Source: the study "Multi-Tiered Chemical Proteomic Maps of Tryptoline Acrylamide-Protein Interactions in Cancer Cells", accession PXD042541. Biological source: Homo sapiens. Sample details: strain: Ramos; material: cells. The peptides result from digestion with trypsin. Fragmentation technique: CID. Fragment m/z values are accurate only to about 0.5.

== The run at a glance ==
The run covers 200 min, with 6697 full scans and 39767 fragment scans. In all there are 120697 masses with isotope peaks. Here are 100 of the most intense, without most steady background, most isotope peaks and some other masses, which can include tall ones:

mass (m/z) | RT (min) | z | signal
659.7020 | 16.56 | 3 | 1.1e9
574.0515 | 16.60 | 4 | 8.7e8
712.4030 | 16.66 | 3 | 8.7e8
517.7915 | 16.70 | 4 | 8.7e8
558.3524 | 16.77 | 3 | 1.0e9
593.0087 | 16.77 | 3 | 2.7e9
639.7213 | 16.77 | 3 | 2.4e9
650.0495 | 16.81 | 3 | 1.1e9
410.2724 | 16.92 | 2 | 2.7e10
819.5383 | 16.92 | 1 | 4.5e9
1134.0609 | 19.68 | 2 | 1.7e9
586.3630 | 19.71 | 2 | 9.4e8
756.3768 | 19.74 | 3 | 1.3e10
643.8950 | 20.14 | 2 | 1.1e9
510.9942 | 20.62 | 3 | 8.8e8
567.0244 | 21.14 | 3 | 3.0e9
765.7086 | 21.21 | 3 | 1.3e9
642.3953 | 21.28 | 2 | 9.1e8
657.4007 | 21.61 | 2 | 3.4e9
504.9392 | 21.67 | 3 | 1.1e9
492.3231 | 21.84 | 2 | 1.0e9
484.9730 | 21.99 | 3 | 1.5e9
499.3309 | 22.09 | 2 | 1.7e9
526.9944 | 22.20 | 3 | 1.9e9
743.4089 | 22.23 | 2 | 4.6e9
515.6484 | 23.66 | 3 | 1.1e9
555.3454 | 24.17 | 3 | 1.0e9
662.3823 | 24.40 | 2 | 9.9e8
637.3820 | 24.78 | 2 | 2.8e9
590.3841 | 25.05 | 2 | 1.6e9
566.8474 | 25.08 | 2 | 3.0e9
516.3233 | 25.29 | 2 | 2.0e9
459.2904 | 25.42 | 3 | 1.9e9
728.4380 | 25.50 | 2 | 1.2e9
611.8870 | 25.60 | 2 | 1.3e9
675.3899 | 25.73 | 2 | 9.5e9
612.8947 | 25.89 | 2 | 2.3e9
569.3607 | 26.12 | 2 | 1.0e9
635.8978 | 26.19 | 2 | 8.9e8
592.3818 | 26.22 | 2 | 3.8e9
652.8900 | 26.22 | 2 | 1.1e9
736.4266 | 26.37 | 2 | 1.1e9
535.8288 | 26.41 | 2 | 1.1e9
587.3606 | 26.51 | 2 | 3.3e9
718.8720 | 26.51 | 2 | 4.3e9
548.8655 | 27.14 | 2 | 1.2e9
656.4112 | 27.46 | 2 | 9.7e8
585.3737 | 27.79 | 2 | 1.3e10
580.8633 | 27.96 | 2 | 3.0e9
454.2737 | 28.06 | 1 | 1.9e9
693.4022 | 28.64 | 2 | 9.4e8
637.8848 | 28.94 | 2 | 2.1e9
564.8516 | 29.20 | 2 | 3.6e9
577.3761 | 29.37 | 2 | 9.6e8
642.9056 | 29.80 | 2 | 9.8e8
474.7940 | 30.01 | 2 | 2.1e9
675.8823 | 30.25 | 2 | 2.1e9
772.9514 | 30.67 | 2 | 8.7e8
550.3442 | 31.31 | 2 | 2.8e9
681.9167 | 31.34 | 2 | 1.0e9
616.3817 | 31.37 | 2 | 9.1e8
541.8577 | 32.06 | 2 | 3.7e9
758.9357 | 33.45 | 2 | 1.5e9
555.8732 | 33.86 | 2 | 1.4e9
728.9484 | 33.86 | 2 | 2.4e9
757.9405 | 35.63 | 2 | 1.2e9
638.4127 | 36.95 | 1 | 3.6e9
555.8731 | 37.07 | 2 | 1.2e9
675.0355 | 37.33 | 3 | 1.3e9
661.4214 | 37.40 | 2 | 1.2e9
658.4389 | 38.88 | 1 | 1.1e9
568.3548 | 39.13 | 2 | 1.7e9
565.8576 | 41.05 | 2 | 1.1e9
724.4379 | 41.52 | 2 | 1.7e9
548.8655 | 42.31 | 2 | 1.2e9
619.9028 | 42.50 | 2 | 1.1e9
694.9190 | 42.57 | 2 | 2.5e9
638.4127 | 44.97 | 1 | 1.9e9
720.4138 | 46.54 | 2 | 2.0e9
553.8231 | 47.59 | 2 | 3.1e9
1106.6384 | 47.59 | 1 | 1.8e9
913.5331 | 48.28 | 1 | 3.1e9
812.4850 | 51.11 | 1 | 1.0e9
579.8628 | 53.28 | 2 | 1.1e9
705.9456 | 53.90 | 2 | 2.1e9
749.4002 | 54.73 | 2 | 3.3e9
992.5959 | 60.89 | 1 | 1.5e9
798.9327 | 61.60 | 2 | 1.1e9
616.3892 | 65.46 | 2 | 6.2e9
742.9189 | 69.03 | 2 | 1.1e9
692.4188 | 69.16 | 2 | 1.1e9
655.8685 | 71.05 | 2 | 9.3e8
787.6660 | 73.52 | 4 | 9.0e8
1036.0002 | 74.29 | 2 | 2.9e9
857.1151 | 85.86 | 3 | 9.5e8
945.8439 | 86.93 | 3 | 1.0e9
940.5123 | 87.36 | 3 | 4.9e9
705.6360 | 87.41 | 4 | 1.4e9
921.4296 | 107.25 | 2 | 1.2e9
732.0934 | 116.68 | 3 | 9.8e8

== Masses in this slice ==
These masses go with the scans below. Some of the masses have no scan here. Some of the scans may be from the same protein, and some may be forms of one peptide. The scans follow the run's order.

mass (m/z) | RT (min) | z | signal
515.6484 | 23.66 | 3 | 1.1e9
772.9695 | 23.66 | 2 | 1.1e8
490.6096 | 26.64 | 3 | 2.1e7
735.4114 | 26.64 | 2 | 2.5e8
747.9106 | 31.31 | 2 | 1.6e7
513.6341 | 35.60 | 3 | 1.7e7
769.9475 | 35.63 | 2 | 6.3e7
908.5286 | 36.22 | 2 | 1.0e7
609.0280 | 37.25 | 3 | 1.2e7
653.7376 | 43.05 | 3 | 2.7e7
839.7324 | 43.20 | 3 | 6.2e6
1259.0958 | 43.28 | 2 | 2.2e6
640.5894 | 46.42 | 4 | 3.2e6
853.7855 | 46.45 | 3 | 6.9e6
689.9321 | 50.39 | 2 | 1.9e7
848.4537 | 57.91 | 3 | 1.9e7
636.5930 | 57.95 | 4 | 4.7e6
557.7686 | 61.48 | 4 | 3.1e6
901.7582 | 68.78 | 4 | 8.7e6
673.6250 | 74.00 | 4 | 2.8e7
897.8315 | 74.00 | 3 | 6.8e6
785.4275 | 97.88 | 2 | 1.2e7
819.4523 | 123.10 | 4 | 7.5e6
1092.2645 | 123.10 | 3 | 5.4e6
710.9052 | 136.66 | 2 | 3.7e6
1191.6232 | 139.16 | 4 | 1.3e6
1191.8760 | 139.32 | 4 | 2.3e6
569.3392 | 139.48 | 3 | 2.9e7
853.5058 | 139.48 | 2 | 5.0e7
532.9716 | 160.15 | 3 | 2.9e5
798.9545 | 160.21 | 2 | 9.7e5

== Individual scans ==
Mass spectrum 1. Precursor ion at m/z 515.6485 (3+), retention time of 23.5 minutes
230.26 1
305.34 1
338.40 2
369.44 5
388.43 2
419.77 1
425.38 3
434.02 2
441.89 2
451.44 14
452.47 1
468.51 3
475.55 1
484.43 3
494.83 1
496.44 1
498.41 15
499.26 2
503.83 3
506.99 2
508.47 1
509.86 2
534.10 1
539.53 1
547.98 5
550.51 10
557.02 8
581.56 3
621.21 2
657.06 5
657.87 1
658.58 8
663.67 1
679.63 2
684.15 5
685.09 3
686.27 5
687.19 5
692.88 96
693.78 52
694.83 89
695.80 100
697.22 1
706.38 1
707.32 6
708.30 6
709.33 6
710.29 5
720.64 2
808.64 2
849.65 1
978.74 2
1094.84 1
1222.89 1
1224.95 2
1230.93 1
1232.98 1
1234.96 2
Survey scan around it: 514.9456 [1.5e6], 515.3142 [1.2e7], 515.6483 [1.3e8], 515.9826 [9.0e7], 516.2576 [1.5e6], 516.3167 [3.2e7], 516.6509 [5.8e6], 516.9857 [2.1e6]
What each peak is:
- 451.44: y1
- 550.51: y2
- 679.63: y3
- 808.64: y4
- 468.51: b1
- 581.56: b2
- 369.44: b3^2
- 434.02: b4^2
- 498.41: b5^2
- 547.98: b6^2
- 720.64: b3-NH3
- 509.86: precursor-H2O^3
- 452.47: y1+i
Rank 1: (+304.21)-YLREEVK(+304.21)
Match probability: 90%
From: La-related protein 4B (LARP4B, Q92615) (or a close relative)

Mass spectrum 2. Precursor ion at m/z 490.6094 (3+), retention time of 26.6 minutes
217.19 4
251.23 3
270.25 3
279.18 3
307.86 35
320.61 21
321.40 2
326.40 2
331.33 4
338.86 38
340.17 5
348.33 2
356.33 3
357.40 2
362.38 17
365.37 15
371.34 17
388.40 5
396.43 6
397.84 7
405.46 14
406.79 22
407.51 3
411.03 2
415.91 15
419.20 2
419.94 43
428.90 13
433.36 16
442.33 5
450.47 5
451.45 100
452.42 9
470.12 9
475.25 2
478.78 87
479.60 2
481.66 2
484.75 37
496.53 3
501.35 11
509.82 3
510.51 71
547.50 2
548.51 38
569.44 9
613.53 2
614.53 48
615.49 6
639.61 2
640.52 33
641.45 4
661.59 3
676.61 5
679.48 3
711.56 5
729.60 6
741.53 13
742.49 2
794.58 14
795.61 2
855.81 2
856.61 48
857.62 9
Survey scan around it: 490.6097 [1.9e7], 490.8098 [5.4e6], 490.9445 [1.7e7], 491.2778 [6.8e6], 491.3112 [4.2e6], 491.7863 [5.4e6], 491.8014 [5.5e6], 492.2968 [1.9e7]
What each peak is:
- 451.45: y1
- 614.53: y2
- 307.86: y2^2
- 729.60: y3
- 365.37: y3^2
- 415.91: y4^2
- 569.44: b2
- 640.52: b3
- 741.53: b4
- 371.34: b4^2
- 856.61: b5
- 428.90: b5^2
- 510.51: b6^2
- 433.36: y1-H2O
- 711.56: y3-H2O
- 362.38: b4-H2O^2
- 419.94: b5-H2O^2
- 501.35: b6-H2O^2
- 484.75: precursor-H2O^3
- 452.42: y1+i
- 615.49: y2+i
- 641.45: b3+i
- 742.49: b4+i
- 857.62: b5+i
Rank 1: (+304.21)-TYATDYK(+304.21)
Match probability: 99%
From: Neutral amino acid transporter A (SLC1A4, P43007)

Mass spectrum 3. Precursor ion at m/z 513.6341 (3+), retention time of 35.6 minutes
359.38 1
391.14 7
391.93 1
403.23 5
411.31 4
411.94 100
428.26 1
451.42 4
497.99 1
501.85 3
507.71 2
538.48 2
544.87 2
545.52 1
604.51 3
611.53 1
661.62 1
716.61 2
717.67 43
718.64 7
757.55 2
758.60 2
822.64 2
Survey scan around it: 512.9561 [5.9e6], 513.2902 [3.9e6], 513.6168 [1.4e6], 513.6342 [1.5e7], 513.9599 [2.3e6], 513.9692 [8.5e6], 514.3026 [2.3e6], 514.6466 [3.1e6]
What each peak is:
- 451.42: y1
- 822.64: y4
- 411.94: y4^2
- 604.51: b3
- 717.67: b4
- 718.64: b4+i
Rank 1: (+304.21)-VEAIPNC(+57.02)K(+304.21)
Match probability: 98%
From: Neutral amino acid transporter A (SLC1A4, P43007)

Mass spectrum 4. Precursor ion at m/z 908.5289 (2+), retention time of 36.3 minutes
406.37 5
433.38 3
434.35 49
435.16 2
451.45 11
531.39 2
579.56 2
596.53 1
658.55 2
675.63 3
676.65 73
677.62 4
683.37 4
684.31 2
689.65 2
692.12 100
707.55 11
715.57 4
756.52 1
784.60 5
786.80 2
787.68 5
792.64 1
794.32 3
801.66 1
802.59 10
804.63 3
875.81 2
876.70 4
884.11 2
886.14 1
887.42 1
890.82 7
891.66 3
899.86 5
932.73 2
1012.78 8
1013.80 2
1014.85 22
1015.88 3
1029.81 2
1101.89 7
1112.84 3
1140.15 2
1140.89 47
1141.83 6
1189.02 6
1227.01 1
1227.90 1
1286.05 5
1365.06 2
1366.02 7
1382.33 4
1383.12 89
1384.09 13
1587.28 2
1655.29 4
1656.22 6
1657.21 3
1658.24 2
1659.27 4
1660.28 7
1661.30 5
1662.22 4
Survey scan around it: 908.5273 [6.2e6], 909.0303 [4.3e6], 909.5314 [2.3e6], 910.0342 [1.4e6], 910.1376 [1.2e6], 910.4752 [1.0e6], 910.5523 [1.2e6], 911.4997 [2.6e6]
What each peak is:
- 451.45: y1
- 579.56: y2
- 676.65: y3
- 804.63: y4
- 1014.85: y6
- 1101.89: y7
- 1189.02: y8
- 1286.05: y9
- 1383.12: y10
- 692.12: y10^2
- 434.35: b1
- 531.39: b2
- 715.57: b4
- 802.59: b5
- 1012.78: b7
- 1140.89: b8
- 433.38: y1-H2O
- 786.80: y4-H2O
- 787.68: y4-NH3
- 1365.06: y10-H2O
- 784.60: b5-H2O
- 406.37: a1
- 1112.84: a8
- 435.16: b1+i
- 677.62: y3+i
- 1013.80: b7+i
- 1015.88: y6+i
- 1141.83: b8+i
- 1384.09: y10+i
Rank 1: (+304.21)-EPPSSPLQPQK(+304.21)
Match probability: 99%
From: La-related protein 4B (LARP4B, Q92615)

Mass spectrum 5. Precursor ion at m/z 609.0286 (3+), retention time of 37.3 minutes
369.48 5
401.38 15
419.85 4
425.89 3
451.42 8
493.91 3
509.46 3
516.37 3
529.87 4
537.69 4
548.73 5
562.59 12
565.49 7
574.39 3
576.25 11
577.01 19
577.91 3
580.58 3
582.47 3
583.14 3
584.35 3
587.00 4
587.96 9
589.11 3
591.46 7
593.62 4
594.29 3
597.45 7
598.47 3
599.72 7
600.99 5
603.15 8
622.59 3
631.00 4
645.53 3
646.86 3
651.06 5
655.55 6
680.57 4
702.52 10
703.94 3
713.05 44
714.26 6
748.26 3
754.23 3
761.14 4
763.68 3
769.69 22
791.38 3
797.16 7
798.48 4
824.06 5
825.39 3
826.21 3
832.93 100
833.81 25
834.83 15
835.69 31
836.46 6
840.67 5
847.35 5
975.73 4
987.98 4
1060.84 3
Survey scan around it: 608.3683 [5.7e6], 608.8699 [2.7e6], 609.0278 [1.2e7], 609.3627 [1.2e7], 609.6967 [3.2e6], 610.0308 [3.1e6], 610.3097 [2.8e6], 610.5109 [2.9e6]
What each peak is:
- 401.38: y3
- 516.37: y4
- 702.52: y6
- 562.59: b5^2
- 713.05: b8^2
- 769.69: b9^2
Rank 1: (+304.21)-K(+304.21)LGSEGEDLIR
Match probability: 99%
From: Neutral amino acid transporter A (SLC1A4, P43007)

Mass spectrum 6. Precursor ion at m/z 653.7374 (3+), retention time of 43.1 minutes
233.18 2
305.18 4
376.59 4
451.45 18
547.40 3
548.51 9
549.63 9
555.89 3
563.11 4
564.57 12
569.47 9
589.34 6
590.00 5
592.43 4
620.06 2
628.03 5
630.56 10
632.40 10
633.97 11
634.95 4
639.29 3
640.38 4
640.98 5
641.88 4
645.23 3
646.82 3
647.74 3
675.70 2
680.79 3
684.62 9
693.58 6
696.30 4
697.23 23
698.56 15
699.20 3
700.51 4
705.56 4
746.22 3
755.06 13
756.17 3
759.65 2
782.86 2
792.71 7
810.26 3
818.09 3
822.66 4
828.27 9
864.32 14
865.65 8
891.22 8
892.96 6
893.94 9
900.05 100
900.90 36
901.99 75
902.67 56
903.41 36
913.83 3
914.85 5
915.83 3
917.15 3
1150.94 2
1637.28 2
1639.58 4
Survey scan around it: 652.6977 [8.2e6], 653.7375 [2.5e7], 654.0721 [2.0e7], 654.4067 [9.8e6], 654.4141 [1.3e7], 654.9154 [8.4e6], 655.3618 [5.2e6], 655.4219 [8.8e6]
What each peak is:
- 451.45: y1
- 564.57: y2
- 693.58: y3
- 822.66: y4
- 628.03: y5^2
- 684.62: y6^2
- 792.71: y8^2
- 592.43: b3
- 705.56: b4
- 569.47: b5^2
- 633.97: b6^2
- 698.56: b7^2
- 755.06: b8^2
- 547.40: y2-NH3
Rank 1: (+304.21)-ASELK(+304.21)EEIK(+304.21)
Match probability: 99%
From: Condensin complex subunit 3 (NCAPG, Q9BPX3)

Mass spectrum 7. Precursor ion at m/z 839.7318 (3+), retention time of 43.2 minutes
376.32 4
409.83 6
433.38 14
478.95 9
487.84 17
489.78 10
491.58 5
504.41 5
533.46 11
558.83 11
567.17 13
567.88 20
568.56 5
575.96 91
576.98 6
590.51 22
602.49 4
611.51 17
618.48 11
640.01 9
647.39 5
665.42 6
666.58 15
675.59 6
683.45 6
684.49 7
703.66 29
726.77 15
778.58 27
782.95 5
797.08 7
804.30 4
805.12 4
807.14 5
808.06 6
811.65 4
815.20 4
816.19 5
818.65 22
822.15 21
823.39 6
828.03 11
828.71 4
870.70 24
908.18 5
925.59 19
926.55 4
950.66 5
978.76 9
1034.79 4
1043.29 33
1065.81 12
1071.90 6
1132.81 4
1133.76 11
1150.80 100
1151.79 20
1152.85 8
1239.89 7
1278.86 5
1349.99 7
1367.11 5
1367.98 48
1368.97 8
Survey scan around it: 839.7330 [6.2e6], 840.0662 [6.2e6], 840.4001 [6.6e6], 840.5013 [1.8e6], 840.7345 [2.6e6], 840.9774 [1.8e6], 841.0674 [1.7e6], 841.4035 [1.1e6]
What each peak is:
- 376.32: y3
- 433.38: y4
- 504.41: y5
- 618.48: y6
- 778.58: y7
- 925.59: y8
- 1150.80: y10
- 575.96: y10^2
- 1278.86: y11
- 640.01: y11^2
- 683.45: y12^2
- 908.18: y16^2
- 491.58: b2
- 590.51: b3
- 703.66: b4
- 818.65: b5
- 978.76: b6
- 1065.81: b7
- 533.46: b7^2
- 1239.89: b9
- 1367.98: b10
- 684.49: b10^2
- 797.08: b12^2
- 870.70: b13^2
- 1043.29: b16^2
- 1071.90: b17^2
- 567.17: y10-H2O^2
- 926.55: y8+i
- 1151.79: y10+i
- 1368.97: b10+i
Rank 1: (+304.21)-SVVIDC(+57.02)SSSQPQFC(+57.02)NAGSNR
Match probability: 99%
From: Protein Njmu-R1 (C17orf75, Q9HAS0)

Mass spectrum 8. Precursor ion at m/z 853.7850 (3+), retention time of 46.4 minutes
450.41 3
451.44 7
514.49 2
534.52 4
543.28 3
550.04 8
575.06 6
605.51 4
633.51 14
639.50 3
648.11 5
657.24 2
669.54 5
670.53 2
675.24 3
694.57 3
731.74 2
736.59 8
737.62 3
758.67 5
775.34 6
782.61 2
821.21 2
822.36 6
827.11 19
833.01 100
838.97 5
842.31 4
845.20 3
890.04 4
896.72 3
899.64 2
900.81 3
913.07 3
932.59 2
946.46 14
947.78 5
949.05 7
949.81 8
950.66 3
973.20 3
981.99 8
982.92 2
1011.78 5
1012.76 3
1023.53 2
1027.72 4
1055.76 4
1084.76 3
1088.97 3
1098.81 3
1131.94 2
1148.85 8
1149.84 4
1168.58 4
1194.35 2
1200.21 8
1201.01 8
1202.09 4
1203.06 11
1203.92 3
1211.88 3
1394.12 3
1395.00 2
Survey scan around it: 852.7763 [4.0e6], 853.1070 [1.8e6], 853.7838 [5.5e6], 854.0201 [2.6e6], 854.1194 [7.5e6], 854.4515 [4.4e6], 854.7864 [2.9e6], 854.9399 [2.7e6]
What each peak is:
- 451.44: y1
- 669.54: y3
- 782.61: y4
- 896.72: y5
- 1011.78: y6
- 1148.85: y7
- 731.74: y10^2
- 736.59: b4
- 899.64: b5
- 1027.72: b6
- 1098.81: b7
- 1211.88: b8
- 946.46: b14^2
- 670.53: y3+i
- 737.62: b4+i
- 1012.76: y6+i
- 1149.84: y7+i
Rank 1: (+304.21)-TSQDYQALTVHDNLAM(+15.99)K(+304.21)
Match probability: 99%
From: Condensin complex subunit 3 (NCAPG, Q9BPX3)

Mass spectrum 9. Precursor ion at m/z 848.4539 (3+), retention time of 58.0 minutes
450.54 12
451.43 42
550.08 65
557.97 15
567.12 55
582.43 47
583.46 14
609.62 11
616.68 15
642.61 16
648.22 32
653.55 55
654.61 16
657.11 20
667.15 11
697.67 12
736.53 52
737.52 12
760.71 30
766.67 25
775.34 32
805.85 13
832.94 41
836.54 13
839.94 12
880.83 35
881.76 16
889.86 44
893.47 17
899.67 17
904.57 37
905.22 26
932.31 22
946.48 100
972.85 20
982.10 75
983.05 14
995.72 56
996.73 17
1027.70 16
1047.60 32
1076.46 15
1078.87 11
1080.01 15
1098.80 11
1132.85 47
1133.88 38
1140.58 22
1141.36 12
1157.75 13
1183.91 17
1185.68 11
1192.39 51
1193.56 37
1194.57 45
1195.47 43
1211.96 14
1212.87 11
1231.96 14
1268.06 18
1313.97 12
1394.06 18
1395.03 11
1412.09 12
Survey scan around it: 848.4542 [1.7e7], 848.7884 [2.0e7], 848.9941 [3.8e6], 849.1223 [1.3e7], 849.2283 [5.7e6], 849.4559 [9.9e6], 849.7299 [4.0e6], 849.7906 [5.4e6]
Relative to scan 8, this peptide measures about 15.99 Da lighter. Shared peaks include that scan's b4, b5, b6, b7, b14^2 and y1. Shifted by that mass: that scan's y3 to 653.55, y4 to 766.67, y6 to 995.72, y7 to 1132.85.
What each peak is:
- 451.43: y1
- 582.43: y2
- 653.55: y3
- 766.67: y4
- 995.72: y6
- 1132.85: y7
- 567.12: y7^2
- 1231.96: y8
- 616.68: y8^2
- 667.15: y9^2
- 904.57: y13^2
- 736.53: b4
- 899.67: b5
- 450.54: b5^2
- 1027.70: b6
- 1098.80: b7
- 657.11: b9^2
- 775.34: b11^2
- 889.86: b13^2
- 946.48: b14^2
- 648.22: b9-H2O^2
- 697.67: b10-H2O^2
- 972.85: b15-H2O^2
- 880.83: y5 or b13-H2O^2
- 583.46: y2+i
- 654.61: y3+i
- 737.52: b4+i
- 996.73: y6+i
- 1133.88: y7+i
Rank 1: (+304.21)-TSQDYQALTVHDNLAMK(+304.21)
Match probability: 99%
From: Condensin complex subunit 3 (NCAPG, Q9BPX3)

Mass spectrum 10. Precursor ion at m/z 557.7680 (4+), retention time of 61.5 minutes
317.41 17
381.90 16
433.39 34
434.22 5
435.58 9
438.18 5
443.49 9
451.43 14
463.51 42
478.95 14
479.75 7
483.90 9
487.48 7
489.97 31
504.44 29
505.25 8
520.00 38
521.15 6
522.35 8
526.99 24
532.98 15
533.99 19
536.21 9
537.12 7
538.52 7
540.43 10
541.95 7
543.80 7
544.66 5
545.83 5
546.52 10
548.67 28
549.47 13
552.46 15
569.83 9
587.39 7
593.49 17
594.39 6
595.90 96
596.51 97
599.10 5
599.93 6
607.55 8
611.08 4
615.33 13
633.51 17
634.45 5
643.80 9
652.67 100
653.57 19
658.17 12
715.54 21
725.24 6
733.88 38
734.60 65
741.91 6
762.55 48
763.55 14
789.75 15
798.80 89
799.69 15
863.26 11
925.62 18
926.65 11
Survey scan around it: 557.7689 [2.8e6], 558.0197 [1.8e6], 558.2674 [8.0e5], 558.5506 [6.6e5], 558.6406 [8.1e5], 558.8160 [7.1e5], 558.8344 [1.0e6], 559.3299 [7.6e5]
What each peak is:
- 443.49: y6^2
- 478.95: y7^2
- 552.46: y8^2
- 595.90: y9^2
- 652.67: y10^2
- 733.88: y11^2
- 489.97: y11^3
- 798.80: y12^2
- 532.98: y12^3
- 863.26: y13^2
- 433.39: b1
- 504.44: b2
- 633.51: b3
- 762.55: b4
- 925.62: b5
- 463.51: b5^2
- 487.48: b2-NH3
- 434.22: b1+i
- 505.25: b2+i
- 634.45: b3+i
- 763.55: b4+i
- 926.65: b5+i
Rank 1: (+304.21)-QAEEYLSFAFEHC(+57.02)HR
Match probability: 98%
From: PCI domain-containing protein 2 (PCID2, Q5JVF3)

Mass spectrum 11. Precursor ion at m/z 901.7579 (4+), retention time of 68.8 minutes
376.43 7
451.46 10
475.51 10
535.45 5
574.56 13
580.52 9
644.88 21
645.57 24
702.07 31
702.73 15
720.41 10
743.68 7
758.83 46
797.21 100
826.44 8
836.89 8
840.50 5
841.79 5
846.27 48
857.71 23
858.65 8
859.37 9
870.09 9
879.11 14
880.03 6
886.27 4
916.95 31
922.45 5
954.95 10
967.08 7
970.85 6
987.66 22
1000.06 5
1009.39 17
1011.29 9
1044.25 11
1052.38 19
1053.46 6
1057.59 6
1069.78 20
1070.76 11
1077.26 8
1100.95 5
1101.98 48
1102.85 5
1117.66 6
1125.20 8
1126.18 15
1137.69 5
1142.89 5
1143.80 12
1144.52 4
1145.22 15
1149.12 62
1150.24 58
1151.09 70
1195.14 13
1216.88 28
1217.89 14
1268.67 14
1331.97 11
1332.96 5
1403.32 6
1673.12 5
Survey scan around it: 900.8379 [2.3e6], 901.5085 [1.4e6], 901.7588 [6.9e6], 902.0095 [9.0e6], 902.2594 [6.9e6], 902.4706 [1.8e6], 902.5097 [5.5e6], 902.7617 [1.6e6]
What each peak is:
- 451.46: y1
- 580.52: y2
- 743.68: y3
- 857.71: y4
- 1069.78: y6
- 535.45: y6^2
- 1216.88: y7
- 1331.97: y8
- 1673.12: y11
- 836.89: y11^2
- 1101.98: y13^2
- 987.66: y17^3
- 1011.29: y18^3
- 1077.26: y20^3
- 376.43: b1
- 475.51: b2
- 574.56: b3
- 645.57: b4
- 841.79: b6
- 970.85: b7
- 702.07: b8^2
- 967.08: b10^2
- 720.41: b12^3
- 758.83: b13^3
- 1195.14: b14^2
- 797.21: b14^3
- 1268.67: b15^2
- 846.27: b15^3
- 916.95: b17^3
- 1052.38: b20^3
- 954.95: b18^3 or y16^3
- 1044.25: y12-H2O^2 or y19^3
- 858.65: y4+i
- 1070.76: y6+i
- 1217.89: y7+i
- 1332.96: y8+i
Rank 1: (+304.21)-AVVAPVEK(+304.21)PK(+304.21)PEDDFPDNYEK(+304.21)
Match probability: 99%
From: Serine/threonine-protein phosphatase 4 regulatory subunit 3B (PPP4R3B, Q5MIZ7)

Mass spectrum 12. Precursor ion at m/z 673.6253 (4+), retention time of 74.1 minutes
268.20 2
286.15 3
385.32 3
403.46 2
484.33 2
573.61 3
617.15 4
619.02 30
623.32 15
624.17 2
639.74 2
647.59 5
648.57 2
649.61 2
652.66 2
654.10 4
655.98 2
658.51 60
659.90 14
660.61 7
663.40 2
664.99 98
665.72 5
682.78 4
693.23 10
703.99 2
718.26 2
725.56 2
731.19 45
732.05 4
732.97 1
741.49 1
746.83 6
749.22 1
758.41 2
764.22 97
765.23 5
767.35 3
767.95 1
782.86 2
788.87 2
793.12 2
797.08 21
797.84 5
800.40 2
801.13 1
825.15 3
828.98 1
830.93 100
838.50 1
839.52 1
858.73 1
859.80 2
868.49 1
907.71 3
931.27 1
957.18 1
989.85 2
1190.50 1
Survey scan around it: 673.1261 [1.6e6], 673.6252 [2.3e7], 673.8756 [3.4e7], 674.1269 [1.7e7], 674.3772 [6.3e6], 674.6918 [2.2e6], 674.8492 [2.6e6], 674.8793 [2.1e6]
What each peak is:
- 659.90: y16^3
- 731.19: y18^3
- 764.22: y19^3
- 797.08: y20^3
- 830.93: y21^3
- 664.99: b14^2
- 286.15: b3-H2O
- 385.32: b4-H2O
- 655.98: b14-H2O^2
- 623.32: b19-H2O^3
- 693.23: y3 or b15^2
Rank 1: TTTVVNVEGDALGAGILHHLNQK(+304.21)
Match probability: 99%
From: Neutral amino acid transporter A (SLC1A4, P43007)

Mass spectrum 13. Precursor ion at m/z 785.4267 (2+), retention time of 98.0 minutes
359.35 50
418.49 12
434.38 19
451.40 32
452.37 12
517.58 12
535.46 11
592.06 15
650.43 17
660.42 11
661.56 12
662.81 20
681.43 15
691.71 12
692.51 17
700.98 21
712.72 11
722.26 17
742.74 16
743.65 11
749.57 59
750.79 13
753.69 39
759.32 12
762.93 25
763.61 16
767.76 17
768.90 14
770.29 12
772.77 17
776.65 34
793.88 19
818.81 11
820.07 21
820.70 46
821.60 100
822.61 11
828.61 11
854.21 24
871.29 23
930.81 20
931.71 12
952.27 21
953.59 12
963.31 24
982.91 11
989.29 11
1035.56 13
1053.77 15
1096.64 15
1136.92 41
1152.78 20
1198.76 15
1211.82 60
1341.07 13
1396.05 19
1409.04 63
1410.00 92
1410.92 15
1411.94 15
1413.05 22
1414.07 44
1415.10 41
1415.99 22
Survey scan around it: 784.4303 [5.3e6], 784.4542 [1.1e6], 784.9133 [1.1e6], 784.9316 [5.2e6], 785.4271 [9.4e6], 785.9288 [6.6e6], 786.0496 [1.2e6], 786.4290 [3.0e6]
What each peak is:
- 359.35: y3
- 821.60: y7
- 1035.56: y9
- 1136.92: y10
- 434.38: b1
- 535.46: b2
- 749.57: b4
- 1096.64: b7
- 1211.82: b8
- 776.65: precursor-H2O^2
- 822.61: y7+i
Rank 1: (+304.21)-ETVDSFLDLAR
Match probability: 99%
From: Neutral amino acid transporter A (SLC1A4, P43007)

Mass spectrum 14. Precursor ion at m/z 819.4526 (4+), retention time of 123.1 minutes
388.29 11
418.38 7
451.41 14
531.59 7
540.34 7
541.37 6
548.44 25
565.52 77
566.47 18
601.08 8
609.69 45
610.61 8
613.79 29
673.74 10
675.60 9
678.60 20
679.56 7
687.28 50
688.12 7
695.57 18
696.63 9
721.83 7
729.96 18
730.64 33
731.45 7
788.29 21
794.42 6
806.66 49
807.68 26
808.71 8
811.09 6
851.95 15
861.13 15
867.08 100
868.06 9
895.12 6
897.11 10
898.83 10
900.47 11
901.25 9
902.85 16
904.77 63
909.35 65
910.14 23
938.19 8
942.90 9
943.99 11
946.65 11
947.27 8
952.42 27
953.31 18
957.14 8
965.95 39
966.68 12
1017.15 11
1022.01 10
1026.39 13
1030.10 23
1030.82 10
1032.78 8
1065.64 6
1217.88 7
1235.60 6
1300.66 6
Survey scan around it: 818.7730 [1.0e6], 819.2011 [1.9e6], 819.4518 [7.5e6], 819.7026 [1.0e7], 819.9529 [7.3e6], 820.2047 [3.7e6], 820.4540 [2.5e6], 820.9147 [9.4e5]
What each peak is:
- 451.41: y1
- 565.52: y2
- 678.60: y3
- 613.79: y5^2
- 851.95: y9^2
- 909.35: y10^2
- 965.95: y11^2
- 1235.60: y16^2
- 1300.66: y17^2
- 418.38: b1
- 531.59: b2
- 675.60: b4
- 806.66: b5
- 1032.78: b7
- 1217.88: b9
- 609.69: b9^2
- 673.74: b10^2
- 729.96: b11^2
- 902.85: b14^2
- 952.42: b15^2
- 548.44: y2-NH3
- 566.47: y2+i
- 679.56: y3+i
- 807.68: b5+i
Rank 1: (+304.21)-LLGSMPENAQIDDDVFDK(+304.21)INK(+304.21)
Match probability: 99%
From: Condensin complex subunit 3 (NCAPG, Q9BPX3)

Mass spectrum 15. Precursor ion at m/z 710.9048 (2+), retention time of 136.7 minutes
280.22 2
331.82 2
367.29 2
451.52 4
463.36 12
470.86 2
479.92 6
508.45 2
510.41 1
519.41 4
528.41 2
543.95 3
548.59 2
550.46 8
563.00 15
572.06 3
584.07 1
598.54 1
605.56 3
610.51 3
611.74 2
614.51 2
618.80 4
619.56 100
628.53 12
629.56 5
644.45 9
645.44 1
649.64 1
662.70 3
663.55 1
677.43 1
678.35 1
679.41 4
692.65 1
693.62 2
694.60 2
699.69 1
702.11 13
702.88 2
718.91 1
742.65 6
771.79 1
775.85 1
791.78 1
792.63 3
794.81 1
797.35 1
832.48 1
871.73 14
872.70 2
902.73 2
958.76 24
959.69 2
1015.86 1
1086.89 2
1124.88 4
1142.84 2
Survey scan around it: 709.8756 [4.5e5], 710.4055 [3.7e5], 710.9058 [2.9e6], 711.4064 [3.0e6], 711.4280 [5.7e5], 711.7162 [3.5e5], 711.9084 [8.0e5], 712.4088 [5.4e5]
What each peak is:
- 463.36: y4
- 550.46: y5
- 679.41: y6
- 792.63: y7
- 742.65: b5
- 871.73: b6
- 958.76: b7
- 1124.88: b9-H2O
- 702.11: precursor-H2O^2
- 872.70: b6+i
- 959.69: b7+i
Rank 1: (+304.21)-GPGLLESPSIF
Match probability: 99%
From: La-related protein 4B (LARP4B, Q92615)

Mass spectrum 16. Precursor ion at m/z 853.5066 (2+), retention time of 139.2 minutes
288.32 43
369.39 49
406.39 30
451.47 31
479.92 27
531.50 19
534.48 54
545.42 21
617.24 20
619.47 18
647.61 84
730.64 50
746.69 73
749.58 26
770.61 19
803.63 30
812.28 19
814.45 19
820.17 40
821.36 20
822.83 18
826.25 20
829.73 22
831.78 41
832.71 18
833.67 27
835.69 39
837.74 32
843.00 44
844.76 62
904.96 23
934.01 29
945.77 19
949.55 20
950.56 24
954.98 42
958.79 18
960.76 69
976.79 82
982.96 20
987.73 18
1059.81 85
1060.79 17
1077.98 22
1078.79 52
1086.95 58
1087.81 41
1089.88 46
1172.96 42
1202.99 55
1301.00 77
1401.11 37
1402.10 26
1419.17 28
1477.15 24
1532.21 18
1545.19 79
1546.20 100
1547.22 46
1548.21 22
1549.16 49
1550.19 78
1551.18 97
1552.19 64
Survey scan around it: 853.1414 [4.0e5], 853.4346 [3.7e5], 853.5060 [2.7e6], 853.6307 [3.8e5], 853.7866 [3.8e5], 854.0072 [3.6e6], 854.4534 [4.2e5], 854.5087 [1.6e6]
What each peak is:
- 288.32: y2
- 730.64: y6
- 960.76: y8
- 1059.81: y9
- 1172.96: y10
- 1301.00: y11
- 406.39: b1
- 534.48: b2
- 647.61: b3
- 746.69: b4
- 976.79: b6
- 1089.88: b7
- 1202.99: b8
- 1532.21: b11
- 829.73: b5-H2O
- 958.79: b6-H2O
- 619.47: a3
- 844.76: precursor-H2O^2
- 1060.79: y9+i
Rank 1: (+304.21)-TQIVTEIISEIR
Match probability: 99%
From: Condensin complex subunit 3 (NCAPG, Q9BPX3)

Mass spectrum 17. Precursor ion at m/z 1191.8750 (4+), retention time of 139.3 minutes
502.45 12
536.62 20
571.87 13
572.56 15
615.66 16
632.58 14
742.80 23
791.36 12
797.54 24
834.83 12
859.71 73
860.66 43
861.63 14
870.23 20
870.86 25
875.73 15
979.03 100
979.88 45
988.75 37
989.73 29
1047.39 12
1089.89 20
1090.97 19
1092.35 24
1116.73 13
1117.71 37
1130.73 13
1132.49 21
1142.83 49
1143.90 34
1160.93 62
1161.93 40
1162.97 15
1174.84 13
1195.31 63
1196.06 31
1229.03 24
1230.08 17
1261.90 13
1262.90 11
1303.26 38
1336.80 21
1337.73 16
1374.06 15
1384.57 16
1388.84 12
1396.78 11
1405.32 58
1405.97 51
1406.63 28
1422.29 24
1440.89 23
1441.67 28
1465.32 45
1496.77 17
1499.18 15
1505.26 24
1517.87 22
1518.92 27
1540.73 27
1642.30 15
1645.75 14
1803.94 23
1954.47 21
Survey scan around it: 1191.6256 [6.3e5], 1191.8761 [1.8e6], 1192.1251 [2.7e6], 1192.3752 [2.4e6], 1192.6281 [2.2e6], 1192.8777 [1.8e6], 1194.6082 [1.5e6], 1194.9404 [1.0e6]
What each peak is:
- 502.45: y4
- 615.66: y5
- 859.71: y7
- 1117.71: y9
- 1174.84: y10
- 1261.90: y11
- 1047.39: y18^2
- 1540.73: y25^2
- 1132.49: y28^3
- 875.73: b5
- 1089.89: b7
- 1160.93: b8
- 742.80: b11^2
- 1195.31: b17^2
- 1336.80: b20^2
- 1142.83: b8-H2O
- 988.75: y8 or b6
- 860.66: y7+i
- 1143.90: b8-H2O+i
- 1161.93: b8+i
- 1262.90: y11+i
Rank 1: (+304.21)-VTIQELTAPLLTTAQ(+0.98)AK(+304.21)PGETQEEETNSGEEPFIETPR
Match probability: 25%
Other contenders: (+304.21)-VTIQELTAPLLTTAQAK(+304.21)PGETQEEETNSGEEPFIETPR picked at isotope +1 20%; (+304.21)-VTIQ(+0.98)ELTAPLLTTAQAK(+304.21)PGETQEEETNSGEEPFIETPR 20%; (+304.21)-VTIQELTAPLLTTAQAK(+304.21)PGETQEEETN(+0.98)SGEEPFIETPR 10%
From: Beclin-1 (BECN1, Q14457), if the peptide is right

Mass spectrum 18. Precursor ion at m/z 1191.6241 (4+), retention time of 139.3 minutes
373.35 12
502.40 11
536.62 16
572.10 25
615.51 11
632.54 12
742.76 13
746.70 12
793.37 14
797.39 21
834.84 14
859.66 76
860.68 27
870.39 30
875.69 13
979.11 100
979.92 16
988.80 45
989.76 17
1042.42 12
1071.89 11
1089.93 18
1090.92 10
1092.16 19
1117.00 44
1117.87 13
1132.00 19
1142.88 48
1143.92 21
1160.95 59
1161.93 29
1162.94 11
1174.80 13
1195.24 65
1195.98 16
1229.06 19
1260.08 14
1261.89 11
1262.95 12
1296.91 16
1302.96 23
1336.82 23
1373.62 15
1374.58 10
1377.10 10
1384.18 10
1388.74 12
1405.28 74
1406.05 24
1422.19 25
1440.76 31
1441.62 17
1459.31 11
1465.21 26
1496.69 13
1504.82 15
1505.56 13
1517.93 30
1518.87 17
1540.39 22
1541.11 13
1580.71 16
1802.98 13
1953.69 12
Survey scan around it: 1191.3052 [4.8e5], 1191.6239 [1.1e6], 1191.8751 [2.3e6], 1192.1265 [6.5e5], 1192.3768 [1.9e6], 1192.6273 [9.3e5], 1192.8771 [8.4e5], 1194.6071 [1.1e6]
What each peak is:
- 373.35: y3
- 502.40: y4
- 615.51: y5
- 859.66: y7
- 1174.80: y10
- 1261.89: y11
- 746.70: b4
- 875.69: b5
- 1089.93: b7
- 1160.95: b8
- 742.76: b11^2
- 793.37: b12^2
- 1071.89: b7-H2O
- 1142.88: b8-H2O
- 1262.95: b19-H2O^2
- 988.80: y8 or b6
- 860.68: y7+i
- 1090.92: b7+i
- 1143.92: b8-H2O+i
- 1161.93: b8+i
Rank 1: (+304.21)-VTIQELTAPLLTTAQAK(+304.21)PGETQEEETNSGEEPFIETPR
Match probability: 90%
From: Beclin-1 (BECN1, Q14457)

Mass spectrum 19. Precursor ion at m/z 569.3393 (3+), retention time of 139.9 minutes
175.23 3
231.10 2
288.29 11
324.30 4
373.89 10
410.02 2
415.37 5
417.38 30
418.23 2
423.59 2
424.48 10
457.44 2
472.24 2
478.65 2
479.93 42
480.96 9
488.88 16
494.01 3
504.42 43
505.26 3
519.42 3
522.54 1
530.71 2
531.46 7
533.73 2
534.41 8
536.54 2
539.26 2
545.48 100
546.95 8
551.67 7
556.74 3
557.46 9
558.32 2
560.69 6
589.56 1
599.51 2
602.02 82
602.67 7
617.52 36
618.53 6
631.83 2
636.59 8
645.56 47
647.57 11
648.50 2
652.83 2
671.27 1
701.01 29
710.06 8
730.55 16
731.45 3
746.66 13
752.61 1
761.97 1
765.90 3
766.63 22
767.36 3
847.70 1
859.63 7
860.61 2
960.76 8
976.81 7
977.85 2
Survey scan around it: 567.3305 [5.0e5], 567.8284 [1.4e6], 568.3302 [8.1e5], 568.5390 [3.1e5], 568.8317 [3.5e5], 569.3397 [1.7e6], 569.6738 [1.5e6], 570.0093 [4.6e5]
The same neutral mass as scan 16, at another charge. Shared peaks include that scan's b2, b3, b4, b6, y2, y6 and y8.
What each peak is:
- 175.23: y1
- 288.29: y2
- 417.38: y3
- 504.42: y4
- 617.52: y5
- 730.55: y6
- 859.63: y7
- 960.76: y8
- 530.71: y9^2
- 534.41: b2
- 647.57: b3
- 746.66: b4
- 373.89: b4^2
- 847.70: b5
- 424.48: b5^2
- 976.81: b6
- 488.88: b6^2
- 545.48: b7^2
- 602.02: b8^2
- 645.56: b9^2
- 710.06: b10^2
- 766.63: b11^2
- 599.51: y5-H2O
- 479.93: b6-H2O^2
- 636.59: b9-H2O^2
- 701.01: b10-H2O^2
- 418.23: y3+i
- 505.26: y4+i
- 618.53: y5+i
- 648.50: b3+i
- 731.45: y6+i
- 860.61: y7+i
- 977.85: b6+i
Rank 1: (+304.21)-TQIVTEIISEIR
Match probability: 99%
From: Condensin complex subunit 3 (NCAPG, Q9BPX3)

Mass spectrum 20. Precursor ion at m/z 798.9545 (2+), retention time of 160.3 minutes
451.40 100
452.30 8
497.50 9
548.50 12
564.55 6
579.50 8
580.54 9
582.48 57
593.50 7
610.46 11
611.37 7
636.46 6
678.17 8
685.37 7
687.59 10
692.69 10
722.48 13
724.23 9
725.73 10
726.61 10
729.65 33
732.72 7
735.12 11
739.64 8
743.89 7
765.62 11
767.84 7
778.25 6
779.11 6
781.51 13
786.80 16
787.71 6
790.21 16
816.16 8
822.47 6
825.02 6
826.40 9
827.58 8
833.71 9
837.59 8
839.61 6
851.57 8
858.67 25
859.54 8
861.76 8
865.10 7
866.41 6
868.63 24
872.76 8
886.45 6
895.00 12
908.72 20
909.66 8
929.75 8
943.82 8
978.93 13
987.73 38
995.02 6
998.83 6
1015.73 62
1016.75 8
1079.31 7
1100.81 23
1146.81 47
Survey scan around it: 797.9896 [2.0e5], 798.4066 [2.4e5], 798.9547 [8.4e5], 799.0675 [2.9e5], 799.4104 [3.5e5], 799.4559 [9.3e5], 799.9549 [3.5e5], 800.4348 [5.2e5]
What each peak is:
- 451.40: y1
- 582.48: y2
- 729.65: y3
- 858.67: y4
- 987.73: y5
- 1100.81: y6
- 692.69: y9^2
- 497.50: b5
- 610.46: b6
- 739.64: b7
- 868.63: b8
- 1015.73: b9
- 1146.81: b10
- 564.55: y2-H2O
- 593.50: b6-NH3
- 851.57: b8-NH3
- 790.21: precursor-H2O^2
- 452.30: y1+i
- 859.54: y4+i
- 1016.75: b9+i
Rank 1: NVIAVLEEFMK(+304.21)
Match probability: 99%
From: Protein Njmu-R1 (C17orf75, Q9HAS0)

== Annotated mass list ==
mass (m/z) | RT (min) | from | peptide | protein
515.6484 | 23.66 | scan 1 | (+304.21)-YLREEVK(+304.21) | LARP4B (or a close relative)
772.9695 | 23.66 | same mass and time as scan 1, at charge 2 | (+304.21)-YLREEVK(+304.21) | LARP4B (or a close relative)
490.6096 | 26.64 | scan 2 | (+304.21)-TYATDYK(+304.21) | SLC1A4
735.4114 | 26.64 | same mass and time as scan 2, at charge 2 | (+304.21)-TYATDYK(+304.21) | SLC1A4
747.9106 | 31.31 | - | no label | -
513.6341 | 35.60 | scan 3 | (+304.21)-VEAIPNC(+57.02)K(+304.21) | SLC1A4
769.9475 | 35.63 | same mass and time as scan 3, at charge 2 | (+304.21)-VEAIPNC(+57.02)K(+304.21) | SLC1A4
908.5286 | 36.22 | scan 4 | (+304.21)-EPPSSPLQPQK(+304.21) | LARP4B
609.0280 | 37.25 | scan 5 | (+304.21)-K(+304.21)LGSEGEDLIR | SLC1A4
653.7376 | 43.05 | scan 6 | (+304.21)-ASELK(+304.21)EEIK(+304.21) | NCAPG
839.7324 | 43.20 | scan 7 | (+304.21)-SVVIDC(+57.02)SSSQPQFC(+57.02)NAGSNR | C17orf75
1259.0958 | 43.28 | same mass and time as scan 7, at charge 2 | (+304.21)-SVVIDC(+57.02)SSSQPQFC(+57.02)NAGSNR | C17orf75
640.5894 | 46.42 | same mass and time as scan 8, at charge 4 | (+304.21)-TSQDYQALTVHDNLAM(+15.99)K(+304.21) | NCAPG
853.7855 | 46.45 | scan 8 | (+304.21)-TSQDYQALTVHDNLAM(+15.99)K(+304.21) | NCAPG
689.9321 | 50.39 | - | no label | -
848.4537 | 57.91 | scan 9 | (+304.21)-TSQDYQALTVHDNLAMK(+304.21) | NCAPG
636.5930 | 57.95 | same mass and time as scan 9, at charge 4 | (+304.21)-TSQDYQALTVHDNLAMK(+304.21) | NCAPG
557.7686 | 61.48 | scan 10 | (+304.21)-QAEEYLSFAFEHC(+57.02)HR | PCID2
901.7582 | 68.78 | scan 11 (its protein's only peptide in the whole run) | (+304.21)-AVVAPVEK(+304.21)PK(+304.21)PEDDFPDNYEK(+304.21) | PPP4R3B (rests on one peptide)
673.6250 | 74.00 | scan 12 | TTTVVNVEGDALGAGILHHLNQK(+304.21) | SLC1A4
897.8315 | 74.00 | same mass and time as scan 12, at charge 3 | TTTVVNVEGDALGAGILHHLNQK(+304.21) | SLC1A4
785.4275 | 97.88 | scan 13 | (+304.21)-ETVDSFLDLAR | SLC1A4
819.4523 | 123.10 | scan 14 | (+304.21)-LLGSMPENAQIDDDVFDK(+304.21)INK(+304.21) | NCAPG
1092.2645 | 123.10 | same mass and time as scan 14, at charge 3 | (+304.21)-LLGSMPENAQIDDDVFDK(+304.21)INK(+304.21) | NCAPG
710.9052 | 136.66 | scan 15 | (+304.21)-GPGLLESPSIF | LARP4B
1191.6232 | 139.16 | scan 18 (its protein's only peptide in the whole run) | (+304.21)-VTIQELTAPLLTTAQAK(+304.21)PGETQEEETNSGEEPFIETPR | BECN1 (rests on one peptide)
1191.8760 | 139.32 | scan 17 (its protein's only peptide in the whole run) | (+304.21)-VTIQELTAPLLTTAQ(+0.98)AK(+304.21)PGETQEEETNSGEEPFIETPR (only a guess) | BECN1, if the peptide is right (rests on one peptide)
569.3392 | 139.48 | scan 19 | (+304.21)-TQIVTEIISEIR | NCAPG
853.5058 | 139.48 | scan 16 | (+304.21)-TQIVTEIISEIR | NCAPG
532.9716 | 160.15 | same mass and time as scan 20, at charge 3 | NVIAVLEEFMK(+304.21) | C17orf75
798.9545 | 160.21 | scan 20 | NVIAVLEEFMK(+304.21) | C17orf75

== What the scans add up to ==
- Scans 1, 4 and 15: 3 peptides of La-related protein 4B (LARP4B, Q92615). These scans cover residues 291-297, 428-438 and 660-670 of its 738 residues. 1 of the peptides could also come from a close relative.
- Scans 2, 3, 5, 12 and 13: 5 peptides of Neutral amino acid transporter A (SLC1A4, P43007). These scans cover residues 166-176, 190-196, 239-249, 458-480 and 494-501 of its 532 residues.
- Scans 6, 8, 9, 14, 16 and 19: 4 peptides of Condensin complex subunit 3 (NCAPG, Q9BPX3). These scans cover residues 125-145, 459-470, 518-526 and 817-833 of its 1015 residues.
- Scans 7 and 20: 2 peptides of Protein Njmu-R1 (C17orf75, Q9HAS0). These scans cover residues 275-294 and 379-389 of its 396 residues.